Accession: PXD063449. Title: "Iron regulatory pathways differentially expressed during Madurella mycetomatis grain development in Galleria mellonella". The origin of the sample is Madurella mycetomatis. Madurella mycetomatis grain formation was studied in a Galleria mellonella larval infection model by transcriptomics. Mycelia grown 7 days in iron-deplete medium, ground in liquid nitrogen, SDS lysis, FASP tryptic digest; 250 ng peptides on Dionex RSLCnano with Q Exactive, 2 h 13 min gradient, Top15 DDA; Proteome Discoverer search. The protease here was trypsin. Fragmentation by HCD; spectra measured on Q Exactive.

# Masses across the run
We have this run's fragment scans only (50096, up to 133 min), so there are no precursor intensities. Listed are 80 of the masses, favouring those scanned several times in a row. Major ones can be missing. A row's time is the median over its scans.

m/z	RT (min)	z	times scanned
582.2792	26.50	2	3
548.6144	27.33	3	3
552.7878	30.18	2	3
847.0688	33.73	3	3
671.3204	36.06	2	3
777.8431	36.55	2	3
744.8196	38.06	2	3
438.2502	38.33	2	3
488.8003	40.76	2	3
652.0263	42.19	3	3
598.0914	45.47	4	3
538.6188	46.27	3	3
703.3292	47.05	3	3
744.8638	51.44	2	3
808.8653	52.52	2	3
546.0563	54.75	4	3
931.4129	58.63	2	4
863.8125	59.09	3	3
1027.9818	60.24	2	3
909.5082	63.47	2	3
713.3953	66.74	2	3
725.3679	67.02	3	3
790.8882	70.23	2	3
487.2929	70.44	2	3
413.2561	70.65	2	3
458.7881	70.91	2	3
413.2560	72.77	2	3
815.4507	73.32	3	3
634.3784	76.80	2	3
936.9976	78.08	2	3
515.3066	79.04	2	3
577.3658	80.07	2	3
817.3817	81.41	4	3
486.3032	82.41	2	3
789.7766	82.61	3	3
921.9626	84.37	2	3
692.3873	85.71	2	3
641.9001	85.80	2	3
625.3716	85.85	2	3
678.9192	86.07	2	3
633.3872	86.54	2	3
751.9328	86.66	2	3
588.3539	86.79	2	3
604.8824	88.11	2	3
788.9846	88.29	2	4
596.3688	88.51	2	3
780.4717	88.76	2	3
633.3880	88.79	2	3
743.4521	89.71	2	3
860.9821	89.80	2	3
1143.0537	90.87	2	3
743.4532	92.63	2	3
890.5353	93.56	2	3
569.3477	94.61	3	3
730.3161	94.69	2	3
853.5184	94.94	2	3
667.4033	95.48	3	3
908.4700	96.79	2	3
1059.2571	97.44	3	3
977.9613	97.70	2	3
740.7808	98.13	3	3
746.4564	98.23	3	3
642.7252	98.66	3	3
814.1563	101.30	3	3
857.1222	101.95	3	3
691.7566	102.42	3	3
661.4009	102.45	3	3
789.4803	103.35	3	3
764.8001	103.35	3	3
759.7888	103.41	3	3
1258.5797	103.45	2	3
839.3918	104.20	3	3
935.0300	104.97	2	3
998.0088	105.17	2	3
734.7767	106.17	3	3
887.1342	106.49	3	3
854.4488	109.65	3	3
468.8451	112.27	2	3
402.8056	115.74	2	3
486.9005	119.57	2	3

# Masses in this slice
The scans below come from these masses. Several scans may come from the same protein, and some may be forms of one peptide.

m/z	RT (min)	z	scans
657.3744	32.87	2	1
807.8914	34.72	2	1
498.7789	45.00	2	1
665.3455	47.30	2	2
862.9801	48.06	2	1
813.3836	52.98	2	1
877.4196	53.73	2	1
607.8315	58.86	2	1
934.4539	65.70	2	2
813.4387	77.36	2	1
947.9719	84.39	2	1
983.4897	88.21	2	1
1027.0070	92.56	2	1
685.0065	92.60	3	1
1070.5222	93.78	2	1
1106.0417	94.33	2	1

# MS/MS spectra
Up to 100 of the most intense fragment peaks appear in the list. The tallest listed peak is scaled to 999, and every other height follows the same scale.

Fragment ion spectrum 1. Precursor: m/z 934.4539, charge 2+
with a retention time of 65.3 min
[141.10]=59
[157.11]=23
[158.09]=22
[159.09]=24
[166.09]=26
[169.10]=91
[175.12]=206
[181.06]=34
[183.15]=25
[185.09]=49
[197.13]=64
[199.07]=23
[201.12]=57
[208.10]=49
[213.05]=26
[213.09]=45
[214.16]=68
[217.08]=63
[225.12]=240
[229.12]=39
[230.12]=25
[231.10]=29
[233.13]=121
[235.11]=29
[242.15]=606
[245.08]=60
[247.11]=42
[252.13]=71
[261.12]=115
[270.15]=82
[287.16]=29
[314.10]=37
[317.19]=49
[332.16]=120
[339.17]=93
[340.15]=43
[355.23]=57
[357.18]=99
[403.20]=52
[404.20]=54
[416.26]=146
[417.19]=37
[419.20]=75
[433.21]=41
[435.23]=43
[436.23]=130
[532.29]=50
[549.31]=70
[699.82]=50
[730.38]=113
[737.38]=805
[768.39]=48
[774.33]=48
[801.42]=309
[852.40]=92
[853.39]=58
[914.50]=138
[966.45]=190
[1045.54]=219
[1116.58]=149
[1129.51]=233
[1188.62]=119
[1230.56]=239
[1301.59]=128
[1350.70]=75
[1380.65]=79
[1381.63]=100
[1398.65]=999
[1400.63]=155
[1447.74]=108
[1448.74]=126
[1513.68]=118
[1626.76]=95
What each peak is: 141.10 -> internal PA-28; 157.11 -> y1-18; 158.09 -> y1-17; 169.10 -> internal PA; 175.12 -> y1; 185.09 -> internal DP-28; 201.12 -> internal LD-28; 213.09 -> internal DP; 214.16 -> a2; 225.12 -> b2-17; 229.12 -> internal LD; 242.15 -> b2; 252.13 -> internal PAT-18; 270.15 -> internal PAT; 355.23 -> b3; 357.18 -> internal QLD; 419.20 -> y4-17; 433.21 -> internal PATY; 436.23 -> y4; 532.29 -> y5-17; 549.31 -> y5; 699.82 -> y13^2; 737.38 -> y7; 852.40 -> y8; 966.45 -> y9; 1129.51 -> y10; 1230.56 -> y11; 1301.59 -> y12; 1381.63 -> y13-17; 1398.65 -> y13; 1513.68 -> y14; 1626.76 -> y15
Assignment: IQLDPATYNN[Deamidated]GMIGGFR (prob. 0.99)

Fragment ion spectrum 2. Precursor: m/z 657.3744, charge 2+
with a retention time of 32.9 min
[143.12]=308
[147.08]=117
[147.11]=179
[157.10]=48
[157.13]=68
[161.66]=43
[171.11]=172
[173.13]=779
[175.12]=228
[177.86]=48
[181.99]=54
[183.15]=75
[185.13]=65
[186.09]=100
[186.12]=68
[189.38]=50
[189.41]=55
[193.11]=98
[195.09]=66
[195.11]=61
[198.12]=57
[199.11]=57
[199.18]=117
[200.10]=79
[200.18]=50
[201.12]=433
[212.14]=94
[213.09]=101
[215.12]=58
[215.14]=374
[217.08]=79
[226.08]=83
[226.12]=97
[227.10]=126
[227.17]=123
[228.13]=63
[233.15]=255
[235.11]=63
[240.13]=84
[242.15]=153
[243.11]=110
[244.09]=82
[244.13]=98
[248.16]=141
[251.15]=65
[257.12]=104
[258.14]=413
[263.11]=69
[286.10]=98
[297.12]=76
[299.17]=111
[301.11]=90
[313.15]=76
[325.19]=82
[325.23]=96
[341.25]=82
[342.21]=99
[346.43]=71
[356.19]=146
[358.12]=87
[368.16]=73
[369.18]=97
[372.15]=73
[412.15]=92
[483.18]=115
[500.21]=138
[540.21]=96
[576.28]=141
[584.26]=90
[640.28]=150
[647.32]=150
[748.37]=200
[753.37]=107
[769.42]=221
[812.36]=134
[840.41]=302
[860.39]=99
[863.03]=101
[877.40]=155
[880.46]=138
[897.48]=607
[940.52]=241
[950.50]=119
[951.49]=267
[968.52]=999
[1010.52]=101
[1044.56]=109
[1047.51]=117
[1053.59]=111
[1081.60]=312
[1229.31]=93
What each peak is: 186.09 -> internal GAG; 200.10 -> internal AGA; 200.18 -> a2; 215.14 -> y2-18; 233.15 -> y2; 242.15 -> internal GAL; 257.12 -> internal GAGA; 301.11 -> internal NEG; 341.25 -> b3; 356.19 -> internal IQN; 372.15 -> internal QNE; 769.42 -> b7; 880.46 -> b9-17; 897.48 -> b9; 940.52 -> a10; 950.50 -> b10-18; 951.49 -> b10-17; 968.52 -> b10; 1081.60 -> b11
Assignment: KVIQNEGAGALLT (prob. 0.75); or something unlisted (prob. 0.25)

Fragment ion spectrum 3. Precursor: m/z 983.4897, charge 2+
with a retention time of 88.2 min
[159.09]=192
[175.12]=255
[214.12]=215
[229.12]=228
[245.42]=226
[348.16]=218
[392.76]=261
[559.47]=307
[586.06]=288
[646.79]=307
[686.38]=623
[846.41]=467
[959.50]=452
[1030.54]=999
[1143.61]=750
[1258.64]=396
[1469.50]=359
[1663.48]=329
What each peak is: 175.12 -> y1; 214.12 -> b3; 229.12 -> internal DI; 348.16 -> internal AEF; 686.38 -> y6; 846.41 -> y7; 959.50 -> y8; 1030.54 -> y9; 1143.61 -> y10; 1258.64 -> y11
Assignment: AAAEFFADIALC[Carbamidomethyl]PLEATR (prob. 0.90)

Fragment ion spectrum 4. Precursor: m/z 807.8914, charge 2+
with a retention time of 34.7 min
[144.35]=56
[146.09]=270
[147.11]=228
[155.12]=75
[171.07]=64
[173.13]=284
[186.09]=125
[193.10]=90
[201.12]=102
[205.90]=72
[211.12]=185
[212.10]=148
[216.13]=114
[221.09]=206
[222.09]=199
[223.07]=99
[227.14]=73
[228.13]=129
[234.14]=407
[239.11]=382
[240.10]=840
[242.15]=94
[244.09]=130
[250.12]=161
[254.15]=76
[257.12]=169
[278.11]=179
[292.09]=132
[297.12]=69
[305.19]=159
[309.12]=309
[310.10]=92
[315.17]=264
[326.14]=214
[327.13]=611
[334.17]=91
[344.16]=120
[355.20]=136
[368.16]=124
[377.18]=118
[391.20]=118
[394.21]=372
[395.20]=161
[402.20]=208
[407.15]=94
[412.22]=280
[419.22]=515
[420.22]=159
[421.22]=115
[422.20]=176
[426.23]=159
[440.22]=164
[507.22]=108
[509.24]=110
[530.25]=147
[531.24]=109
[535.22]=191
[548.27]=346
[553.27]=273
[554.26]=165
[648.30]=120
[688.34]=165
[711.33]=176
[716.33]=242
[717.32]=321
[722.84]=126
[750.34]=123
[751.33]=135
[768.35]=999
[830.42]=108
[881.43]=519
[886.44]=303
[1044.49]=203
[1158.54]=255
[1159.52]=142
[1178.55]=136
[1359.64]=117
What each peak is: 147.11 -> y1; 173.13 -> internal SI-28; 186.09 -> internal NA; 193.10 -> internal GY-28; 201.12 -> internal SI; 216.13 -> y2-18; 221.09 -> internal GY; 228.13 -> internal IN; 234.14 -> y2; 239.11 -> b2-18; 240.10 -> b2-17; 244.09 -> internal EN; 250.12 -> internal NY-28; 257.12 -> b2; 278.11 -> internal NY; 305.19 -> y3; 315.17 -> internal SIN; 326.14 -> b3-18; 327.13 -> b3-17; 334.17 -> internal YLG; 344.16 -> b3; 391.20 -> internal INY; 402.20 -> y4-17; 407.15 -> internal YEN; 419.22 -> y4; 440.22 -> b4-17; 530.25 -> y5-18; 531.24 -> y5-17; 548.27 -> y5; 553.27 -> b5-18; 554.26 -> b5-17; 711.33 -> y6; 716.33 -> b6-18; 717.32 -> b6-17; 750.34 -> y7-18; 751.33 -> y7-17; 768.35 -> y7; 881.43 -> y8; 886.44 -> b8-18; 1044.49 -> y9; 1158.54 -> y10; 1178.55 -> b10-18
Assignment: QQSINYLGYENASK (prob. 0.99)

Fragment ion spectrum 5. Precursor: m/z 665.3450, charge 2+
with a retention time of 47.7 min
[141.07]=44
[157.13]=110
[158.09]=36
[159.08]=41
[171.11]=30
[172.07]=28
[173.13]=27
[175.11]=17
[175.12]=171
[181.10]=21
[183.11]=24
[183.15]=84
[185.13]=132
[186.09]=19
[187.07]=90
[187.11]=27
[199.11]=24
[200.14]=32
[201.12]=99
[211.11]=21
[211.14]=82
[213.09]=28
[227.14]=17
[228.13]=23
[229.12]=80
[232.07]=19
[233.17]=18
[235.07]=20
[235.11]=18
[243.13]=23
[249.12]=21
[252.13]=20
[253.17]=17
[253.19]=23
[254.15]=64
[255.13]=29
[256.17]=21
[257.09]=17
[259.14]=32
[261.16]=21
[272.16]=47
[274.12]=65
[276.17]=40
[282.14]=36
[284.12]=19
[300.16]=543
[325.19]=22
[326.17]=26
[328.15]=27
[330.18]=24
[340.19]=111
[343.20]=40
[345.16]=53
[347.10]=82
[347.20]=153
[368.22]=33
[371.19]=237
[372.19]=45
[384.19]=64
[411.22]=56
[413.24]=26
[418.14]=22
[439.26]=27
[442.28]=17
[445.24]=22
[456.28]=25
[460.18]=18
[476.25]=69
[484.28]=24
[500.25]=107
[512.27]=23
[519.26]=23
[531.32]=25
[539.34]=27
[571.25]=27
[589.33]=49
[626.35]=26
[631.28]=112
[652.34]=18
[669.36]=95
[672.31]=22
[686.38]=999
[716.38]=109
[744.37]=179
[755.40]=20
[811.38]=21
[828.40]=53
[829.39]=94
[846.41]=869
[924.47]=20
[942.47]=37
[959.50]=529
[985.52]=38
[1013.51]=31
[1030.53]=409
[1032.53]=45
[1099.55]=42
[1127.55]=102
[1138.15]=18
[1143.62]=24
Against scan 3, the neutral mass is about 636.29 Da lighter. Shared peaks include that scan's y1, y6, y7, y8, y9 and y10.
What each peak is: 157.13 -> internal IA-28; 158.09 -> y1-17; 159.08 -> a2; 175.12 -> y1; 183.15 -> internal PL-28; 185.13 -> internal IA; 187.07 -> b2; 201.12 -> internal DI-28; 211.14 -> internal PL; 229.12 -> internal DI; 243.13 -> internal LE; 259.14 -> y2-17; 272.16 -> a3; 274.12 -> internal LC[Carbamidomethyl]; 276.17 -> y2; 282.14 -> b3-18; 300.16 -> b3; 330.18 -> y3-17; 340.19 -> internal PLE; 343.20 -> a4; 345.16 -> internal ALC[Carbamidomethyl]; 347.20 -> y3; 371.19 -> b4; 411.22 -> internal PLEA; 456.28 -> a5; 476.25 -> y4; 484.28 -> b5; 512.27 -> internal PLEAT; 589.33 -> y5; 669.36 -> y6-17; 686.38 -> y6; 828.40 -> y7-18; 829.39 -> y7-17; 846.41 -> y7; 942.47 -> y8-17; 959.50 -> y8; 1013.51 -> y9-17; 1030.53 -> y9; 1143.62 -> y10
Assignment: ADIALC[Carbamidomethyl]PLEATR (prob. 0.99)

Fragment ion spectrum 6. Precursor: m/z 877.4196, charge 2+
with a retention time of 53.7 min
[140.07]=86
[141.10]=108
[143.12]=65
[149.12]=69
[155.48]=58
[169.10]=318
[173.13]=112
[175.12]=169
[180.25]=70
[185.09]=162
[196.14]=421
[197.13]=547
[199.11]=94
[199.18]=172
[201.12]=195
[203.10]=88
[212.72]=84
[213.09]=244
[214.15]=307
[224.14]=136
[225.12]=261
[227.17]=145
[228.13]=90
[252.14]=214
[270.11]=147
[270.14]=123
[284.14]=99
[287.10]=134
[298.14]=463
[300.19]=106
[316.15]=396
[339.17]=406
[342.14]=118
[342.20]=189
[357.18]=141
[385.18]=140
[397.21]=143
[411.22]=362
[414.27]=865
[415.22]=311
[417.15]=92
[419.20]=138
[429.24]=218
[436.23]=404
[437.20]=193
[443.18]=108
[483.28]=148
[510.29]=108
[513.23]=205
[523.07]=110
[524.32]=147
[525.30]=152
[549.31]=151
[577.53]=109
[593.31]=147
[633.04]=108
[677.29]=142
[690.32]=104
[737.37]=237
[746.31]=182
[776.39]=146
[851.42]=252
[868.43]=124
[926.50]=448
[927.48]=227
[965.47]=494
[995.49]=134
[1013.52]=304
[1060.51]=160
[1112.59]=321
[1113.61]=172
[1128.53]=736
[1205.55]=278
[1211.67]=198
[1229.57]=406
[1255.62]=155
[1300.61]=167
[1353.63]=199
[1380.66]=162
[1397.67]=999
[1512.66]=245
Against scan 1, the neutral mass is about 114.07 Da lighter. Recurring here: that scan's y1, y4, y5 and y7.
What each peak is: 175.12 -> y1; 214.15 -> a2; 224.14 -> b2-18; 225.12 -> b2-17; 228.13 -> internal IGG; 252.14 -> internal PAT-18; 270.14 -> internal PAT; 339.17 -> b3-18; 357.18 -> b3; 397.21 -> internal LDPA; 417.15 -> internal NNGM; 419.20 -> y4-17; 436.23 -> y4; 437.20 -> b4-17; 549.31 -> y5; 737.37 -> y7; 851.42 -> y8; 965.47 -> y9; 1128.53 -> y10; 1229.57 -> y11; 1300.61 -> y12; 1397.67 -> y13
Assignment: QLDPATYNNGMIGGFR (prob. 0.99)

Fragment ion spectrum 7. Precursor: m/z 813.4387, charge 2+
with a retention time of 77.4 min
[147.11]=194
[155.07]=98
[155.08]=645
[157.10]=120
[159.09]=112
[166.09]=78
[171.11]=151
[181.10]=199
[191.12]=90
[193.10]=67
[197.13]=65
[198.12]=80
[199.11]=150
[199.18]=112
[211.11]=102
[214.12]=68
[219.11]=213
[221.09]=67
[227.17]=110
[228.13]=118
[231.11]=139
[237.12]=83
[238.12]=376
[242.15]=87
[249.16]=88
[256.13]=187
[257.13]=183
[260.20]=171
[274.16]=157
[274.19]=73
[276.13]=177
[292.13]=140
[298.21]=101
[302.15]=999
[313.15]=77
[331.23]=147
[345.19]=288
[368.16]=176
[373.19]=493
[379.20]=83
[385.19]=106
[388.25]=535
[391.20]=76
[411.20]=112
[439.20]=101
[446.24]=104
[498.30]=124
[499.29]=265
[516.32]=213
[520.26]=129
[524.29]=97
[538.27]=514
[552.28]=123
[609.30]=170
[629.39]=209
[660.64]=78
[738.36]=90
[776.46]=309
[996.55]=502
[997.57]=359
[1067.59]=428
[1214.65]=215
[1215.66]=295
What each peak is: 147.11 -> y1; 157.10 -> b2; 214.12 -> b3; 238.12 -> internal GPT-18; 242.15 -> internal GAL; 256.13 -> internal GPT; 257.13 -> internal QGA; 260.20 -> y2; 276.13 -> internal FAG; 292.13 -> internal AGY; 331.23 -> y3; 368.16 -> internal GYF; 388.25 -> y4; 439.20 -> internal FAGY; 446.24 -> internal FLQG; 499.29 -> y5-17; 516.32 -> y5; 552.28 -> internal YFLQ; 629.39 -> y6; 776.46 -> y7; 996.55 -> y9; 1067.59 -> y10; 1214.65 -> y11; 1215.66 -> y11 isotope
Assignment: GVGPTFAGYFLQGALK (prob. 0.99)

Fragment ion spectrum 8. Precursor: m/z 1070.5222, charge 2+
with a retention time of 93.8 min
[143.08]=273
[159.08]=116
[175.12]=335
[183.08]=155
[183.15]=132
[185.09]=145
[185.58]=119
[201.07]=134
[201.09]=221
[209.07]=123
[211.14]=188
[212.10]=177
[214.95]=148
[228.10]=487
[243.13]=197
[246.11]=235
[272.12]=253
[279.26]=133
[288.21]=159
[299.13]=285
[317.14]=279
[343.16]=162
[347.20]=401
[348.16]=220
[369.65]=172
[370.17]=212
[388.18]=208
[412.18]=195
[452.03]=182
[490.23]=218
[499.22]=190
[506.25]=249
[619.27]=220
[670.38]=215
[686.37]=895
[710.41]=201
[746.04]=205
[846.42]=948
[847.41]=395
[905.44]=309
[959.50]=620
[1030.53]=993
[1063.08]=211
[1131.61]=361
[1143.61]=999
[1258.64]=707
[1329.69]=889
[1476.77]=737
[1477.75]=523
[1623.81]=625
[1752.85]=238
Compared with scan 3, this peptide measures about 174.07 Da heavier. Recurring here: scan 3's y1, y6, y7, y8, y9, y10 and y11. Shifted by that mass: that scan's b3 to 388.18 (b5 here).
What each peak is: 143.08 -> internal AA; 159.08 -> internal SA; 175.12 -> y1; 183.08 -> internal AE-18; 183.15 -> internal PL-28; 201.09 -> internal AE; 211.14 -> internal PL; 228.10 -> b3-18; 243.13 -> internal LE; 246.11 -> b3; 272.12 -> internal AAE; 299.13 -> b4-18; 317.14 -> b4; 343.16 -> internal AAAE; 347.20 -> y3; 348.16 -> internal AEF; 370.17 -> b5-18; 388.18 -> b5; 499.22 -> b6-18; 686.37 -> y6; 846.42 -> y7; 959.50 -> y8; 1030.53 -> y9; 1143.61 -> y10; 1258.64 -> y11; 1329.69 -> y12; 1476.77 -> y13; 1623.81 -> y14; 1752.85 -> y15
Assignment: SSAAAEFFADIALC[Carbamidomethyl]PLEATR (prob. 0.99)

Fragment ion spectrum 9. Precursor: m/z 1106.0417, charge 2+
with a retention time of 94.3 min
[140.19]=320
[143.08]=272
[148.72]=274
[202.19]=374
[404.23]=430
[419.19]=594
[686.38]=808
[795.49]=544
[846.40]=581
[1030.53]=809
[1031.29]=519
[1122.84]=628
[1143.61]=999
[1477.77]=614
Compared with scan 8, the neutral mass is about 71.04 Da heavier. Recurring here: that scan's y6, y9 and y10.
What each peak is: 143.08 -> internal AA; 419.19 -> internal AAEF; 686.38 -> y6; 846.40 -> y7; 1030.53 -> y9; 1143.61 -> y10
Assignment: ASSAAAEFFADIALC[Carbamidomethyl]PLEATR (prob. 0.60); or something unlisted (prob. 0.40)

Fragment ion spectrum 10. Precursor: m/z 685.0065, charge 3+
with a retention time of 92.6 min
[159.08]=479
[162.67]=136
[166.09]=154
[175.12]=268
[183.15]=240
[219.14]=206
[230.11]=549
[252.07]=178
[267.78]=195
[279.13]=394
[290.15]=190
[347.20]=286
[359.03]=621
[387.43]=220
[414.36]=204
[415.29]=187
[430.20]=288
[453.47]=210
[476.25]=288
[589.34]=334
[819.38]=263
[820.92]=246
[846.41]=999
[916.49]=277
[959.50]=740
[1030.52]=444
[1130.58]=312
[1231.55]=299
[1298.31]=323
Compared with scan 8, this peptide measures about 87.03 Da lighter. Recurring here: scan 8's y1, y3, y7, y8 and y9. Moved by the same mass: scan 8's b3 to 159.08 (b2 here), b4 to 230.11 (b3 here).
What each peak is: 159.08 -> b2; 175.12 -> y1; 230.11 -> b3; 347.20 -> y3; 430.20 -> b5; 476.25 -> y4; 589.34 -> y5; 846.41 -> y7; 959.50 -> y8; 1030.52 -> y9
Assignment: SAAAEFFADIALC[Carbamidomethyl]PLEATR (prob. 0.99)

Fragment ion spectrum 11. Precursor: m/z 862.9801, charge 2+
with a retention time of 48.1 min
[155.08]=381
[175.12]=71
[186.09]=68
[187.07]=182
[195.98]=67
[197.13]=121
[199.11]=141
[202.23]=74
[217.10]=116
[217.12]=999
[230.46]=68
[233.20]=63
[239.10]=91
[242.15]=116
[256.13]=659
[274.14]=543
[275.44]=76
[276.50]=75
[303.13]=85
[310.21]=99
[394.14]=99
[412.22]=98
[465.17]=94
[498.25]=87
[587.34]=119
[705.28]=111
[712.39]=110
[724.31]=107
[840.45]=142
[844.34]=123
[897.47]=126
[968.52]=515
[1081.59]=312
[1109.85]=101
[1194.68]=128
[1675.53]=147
What each peak is: 155.08 -> internal GP; 186.09 -> internal GAG; 187.07 -> internal EG; 199.11 -> y2-18; 217.12 -> y2; 242.15 -> internal IQ; 256.13 -> y3-18; 274.14 -> y3; 412.22 -> y5-18; 712.39 -> b6; 840.45 -> b8; 897.47 -> b9; 968.52 -> b10; 1081.59 -> b11; 1194.68 -> b12
Assignment: KVIQNEGAGALLTGVGPT (prob. 0.90)

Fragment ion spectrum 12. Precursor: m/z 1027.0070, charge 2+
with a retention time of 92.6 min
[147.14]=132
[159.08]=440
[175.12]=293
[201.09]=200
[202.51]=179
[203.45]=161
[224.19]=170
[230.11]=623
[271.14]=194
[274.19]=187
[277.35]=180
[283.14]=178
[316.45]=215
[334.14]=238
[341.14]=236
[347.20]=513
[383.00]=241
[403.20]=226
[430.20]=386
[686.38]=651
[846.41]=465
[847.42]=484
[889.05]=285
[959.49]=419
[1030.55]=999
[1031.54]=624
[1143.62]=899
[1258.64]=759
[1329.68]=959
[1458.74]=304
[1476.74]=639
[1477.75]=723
The same neutral mass as scan 10, in a different charge state and at about the same time. Recurring here: that scan's b2, b3, b5, y1, y3, y7 and y8.
What each peak is: 159.08 -> b2; 175.12 -> y1; 201.09 -> internal AE; 230.11 -> b3; 283.14 -> b4-18; 334.14 -> internal FAD; 347.20 -> y3; 430.20 -> b5; 686.38 -> y6; 846.41 -> y7; 847.42 -> y7 isotope; 959.49 -> y8; 1143.62 -> y10; 1258.64 -> y11; 1329.68 -> y12; 1458.74 -> y13-18; 1476.74 -> y13; 1477.75 -> y13 isotope
Assignment: SAAAEFFADIALC[Carbamidomethyl]PLEATR (prob. 0.99)

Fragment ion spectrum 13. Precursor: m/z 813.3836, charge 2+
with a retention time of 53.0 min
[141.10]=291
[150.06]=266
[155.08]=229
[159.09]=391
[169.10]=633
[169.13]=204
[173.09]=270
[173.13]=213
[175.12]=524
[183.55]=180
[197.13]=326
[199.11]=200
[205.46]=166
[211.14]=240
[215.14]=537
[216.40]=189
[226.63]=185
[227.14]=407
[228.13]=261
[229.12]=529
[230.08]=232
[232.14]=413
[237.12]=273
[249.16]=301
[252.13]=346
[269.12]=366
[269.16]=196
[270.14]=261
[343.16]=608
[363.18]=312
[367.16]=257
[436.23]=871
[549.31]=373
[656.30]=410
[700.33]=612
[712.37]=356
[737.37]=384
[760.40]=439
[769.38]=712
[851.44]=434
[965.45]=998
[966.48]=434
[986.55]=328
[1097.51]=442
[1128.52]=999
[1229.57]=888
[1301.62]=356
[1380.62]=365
Compared with scan 6, the neutral mass is about 128.07 Da lighter. Shared peaks include that scan's y1, y4, y5, y7, y9, y10 and y11.
What each peak is: 175.12 -> y1; 228.13 -> internal IGG; 229.12 -> b2; 252.13 -> internal PAT-18; 270.14 -> internal PAT; 436.23 -> y4; 549.31 -> y5; 737.37 -> y7; 965.45 -> y9; 1128.52 -> y10; 1229.57 -> y11
Assignment: LDPATYNNGMIGGFR (prob. 0.90)

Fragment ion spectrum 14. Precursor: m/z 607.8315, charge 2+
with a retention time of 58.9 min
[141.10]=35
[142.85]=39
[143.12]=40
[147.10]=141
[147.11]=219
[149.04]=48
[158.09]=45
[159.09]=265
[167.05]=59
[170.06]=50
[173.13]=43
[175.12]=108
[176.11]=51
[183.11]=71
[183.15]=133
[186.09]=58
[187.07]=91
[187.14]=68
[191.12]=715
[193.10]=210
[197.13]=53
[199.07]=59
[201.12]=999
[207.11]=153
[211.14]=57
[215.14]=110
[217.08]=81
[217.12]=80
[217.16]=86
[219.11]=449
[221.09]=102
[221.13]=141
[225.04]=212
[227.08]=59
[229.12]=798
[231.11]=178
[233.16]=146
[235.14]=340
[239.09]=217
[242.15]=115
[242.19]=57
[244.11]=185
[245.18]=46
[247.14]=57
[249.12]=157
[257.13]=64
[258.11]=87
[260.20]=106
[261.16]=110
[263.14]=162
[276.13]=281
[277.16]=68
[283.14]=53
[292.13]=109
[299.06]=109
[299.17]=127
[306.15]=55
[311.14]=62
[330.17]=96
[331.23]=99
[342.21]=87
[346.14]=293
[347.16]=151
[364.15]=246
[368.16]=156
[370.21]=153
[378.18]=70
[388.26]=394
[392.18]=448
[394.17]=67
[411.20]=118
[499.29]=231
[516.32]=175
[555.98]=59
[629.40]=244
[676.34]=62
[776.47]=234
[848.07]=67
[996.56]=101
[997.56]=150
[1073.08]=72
Compared with scan 7, this peptide measures about 411.21 Da lighter. Recurring here: that scan's y1, y2, y3, y4, y5, y6, y7 and y9.
What each peak is: 147.11 -> y1; 191.12 -> a2; 219.11 -> b2; 242.15 -> internal GAL; 242.19 -> y2-18; 257.13 -> internal QGA; 260.20 -> y2; 276.13 -> b3; 292.13 -> internal AGY; 299.17 -> internal LQG; 331.23 -> y3; 368.16 -> internal GYF; 370.21 -> internal LQGA; 388.26 -> y4; 499.29 -> y5-17; 516.32 -> y5; 629.40 -> y6; 776.47 -> y7; 996.56 -> y9
Assignment: FAGYFLQGALK (prob. 0.99)

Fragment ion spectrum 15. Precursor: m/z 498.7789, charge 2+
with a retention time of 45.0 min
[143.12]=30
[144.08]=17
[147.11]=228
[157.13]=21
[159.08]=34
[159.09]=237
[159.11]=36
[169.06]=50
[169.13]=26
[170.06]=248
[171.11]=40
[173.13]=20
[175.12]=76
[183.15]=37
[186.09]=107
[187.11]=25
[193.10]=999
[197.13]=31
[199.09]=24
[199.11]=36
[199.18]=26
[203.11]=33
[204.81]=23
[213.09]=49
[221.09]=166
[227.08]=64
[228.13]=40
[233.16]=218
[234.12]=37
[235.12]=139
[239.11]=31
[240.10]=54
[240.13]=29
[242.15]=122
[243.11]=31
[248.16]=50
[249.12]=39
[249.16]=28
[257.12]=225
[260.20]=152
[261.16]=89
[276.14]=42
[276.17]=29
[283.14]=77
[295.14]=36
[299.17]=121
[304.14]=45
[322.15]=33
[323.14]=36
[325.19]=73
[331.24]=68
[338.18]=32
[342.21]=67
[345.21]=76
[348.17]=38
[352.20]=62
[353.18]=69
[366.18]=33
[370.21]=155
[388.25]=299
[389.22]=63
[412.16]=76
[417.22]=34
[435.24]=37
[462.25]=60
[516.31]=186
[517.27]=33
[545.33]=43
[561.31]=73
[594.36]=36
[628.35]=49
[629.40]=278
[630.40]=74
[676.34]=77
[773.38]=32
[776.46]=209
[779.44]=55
Compared with scan 14, this peptide measures about 218.11 Da lighter. Shared peaks include that scan's y1, y2, y3, y4, y5, y6 and y7.
What each peak is: 147.11 -> y1; 193.10 -> a2; 221.09 -> b2; 242.15 -> internal GAL; 257.12 -> internal QGA; 260.20 -> y2; 299.17 -> internal LQG; 331.24 -> y3; 370.21 -> internal LQGA; 388.25 -> y4; 389.22 -> internal FLQ; 516.31 -> y5; 629.40 -> y6; 776.46 -> y7
Assignment: GYFLQGALK (prob. 0.99)

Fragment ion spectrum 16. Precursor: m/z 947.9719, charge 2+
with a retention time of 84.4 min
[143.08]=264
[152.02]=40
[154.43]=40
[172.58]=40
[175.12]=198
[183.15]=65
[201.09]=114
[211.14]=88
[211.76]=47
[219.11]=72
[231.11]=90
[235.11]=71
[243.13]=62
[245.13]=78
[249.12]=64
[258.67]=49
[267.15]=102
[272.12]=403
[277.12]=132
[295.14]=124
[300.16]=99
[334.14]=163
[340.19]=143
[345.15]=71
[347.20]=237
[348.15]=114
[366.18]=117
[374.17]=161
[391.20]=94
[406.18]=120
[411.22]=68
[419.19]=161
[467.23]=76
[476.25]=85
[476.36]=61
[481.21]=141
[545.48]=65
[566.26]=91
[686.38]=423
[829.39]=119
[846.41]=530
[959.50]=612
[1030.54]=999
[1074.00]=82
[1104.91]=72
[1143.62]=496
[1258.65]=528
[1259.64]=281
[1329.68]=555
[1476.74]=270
Compared with scan 3, this peptide measures about 71.04 Da lighter. The peaks in common include that scan's y1, y6, y7, y8, y9, y10 and y11. Shifted by that mass: scan 3's b3 to 143.08 (b2 here).
What each peak is: 143.08 -> b2; 175.12 -> y1; 183.15 -> internal PL-28; 201.09 -> internal AE; 211.14 -> internal PL; 219.11 -> internal FA; 243.13 -> internal LE; 249.12 -> internal EF-28; 267.15 -> internal FF-28; 272.12 -> b3; 277.12 -> internal EF; 295.14 -> internal FF; 300.16 -> internal ADI; 334.14 -> internal FAD; 340.19 -> internal PLE; 347.20 -> y3; 348.15 -> internal AEF; 366.18 -> internal FFA; 391.20 -> a4; 419.19 -> b4; 476.25 -> y4; 481.21 -> internal FFAD; 566.26 -> b5; 686.38 -> y6; 829.39 -> y7-17; 846.41 -> y7; 959.50 -> y8; 1030.54 -> y9; 1143.62 -> y10; 1258.65 -> y11; 1329.68 -> y12; 1476.74 -> y13
Assignment: AAEFFADIALC[Carbamidomethyl]PLEATR (prob. 0.99)

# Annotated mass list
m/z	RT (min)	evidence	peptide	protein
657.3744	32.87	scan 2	KVIQNEGAGALLT (uncertain)	Mitochondrial phosphate carrier protein (A0A175VVD3), if the peptide is right
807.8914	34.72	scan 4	QQSINYLGYENASK	Mitochondrial phosphate carrier protein (A0A175VVD3)
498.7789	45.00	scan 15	GYFLQGALK	Mitochondrial phosphate carrier protein (A0A175VVD3)
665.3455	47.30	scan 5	ADIALC[Carbamidomethyl]PLEATR	Mitochondrial phosphate carrier protein (A0A175VVD3)
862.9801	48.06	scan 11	KVIQNEGAGALLTGVGPT	Mitochondrial phosphate carrier protein (A0A175VVD3)
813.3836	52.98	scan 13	LDPATYNNGMIGGFR	Mitochondrial phosphate carrier protein (A0A175VVD3)
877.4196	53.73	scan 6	QLDPATYNNGMIGGFR	Mitochondrial phosphate carrier protein (A0A175VVD3)
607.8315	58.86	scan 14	FAGYFLQGALK	Mitochondrial phosphate carrier protein (A0A175VVD3)
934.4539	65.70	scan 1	IQLDPATYNN[Deamidated]GMIGGFR	Mitochondrial phosphate carrier protein (A0A175VVD3)
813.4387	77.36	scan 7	GVGPTFAGYFLQGALK	Mitochondrial phosphate carrier protein (A0A175VVD3)
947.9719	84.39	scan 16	AAEFFADIALC[Carbamidomethyl]PLEATR	Mitochondrial phosphate carrier protein (A0A175VVD3)
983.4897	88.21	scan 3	AAAEFFADIALC[Carbamidomethyl]PLEATR	Mitochondrial phosphate carrier protein (A0A175VVD3)
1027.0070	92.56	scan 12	SAAAEFFADIALC[Carbamidomethyl]PLEATR	Mitochondrial phosphate carrier protein (A0A175VVD3)
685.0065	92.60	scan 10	SAAAEFFADIALC[Carbamidomethyl]PLEATR	Mitochondrial phosphate carrier protein (A0A175VVD3)
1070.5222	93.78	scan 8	SSAAAEFFADIALC[Carbamidomethyl]PLEATR	Mitochondrial phosphate carrier protein (A0A175VVD3)
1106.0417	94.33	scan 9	ASSAAAEFFADIALC[Carbamidomethyl]PLEATR (uncertain)	Mitochondrial phosphate carrier protein (A0A175VVD3), if the peptide is right

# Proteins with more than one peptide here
- Scans 1, 3, 4, 5, 6, 7, 8, 10, 11, 12, 13, 14, 15 and 16: 13 peptides of Mitochondrial phosphate carrier protein (MMYC01_208974, A0A175VVD3). These scans cover residues 56-101, 110-123 and 132-151 of its 318 residues. Scans 2 and 9 may belong here too.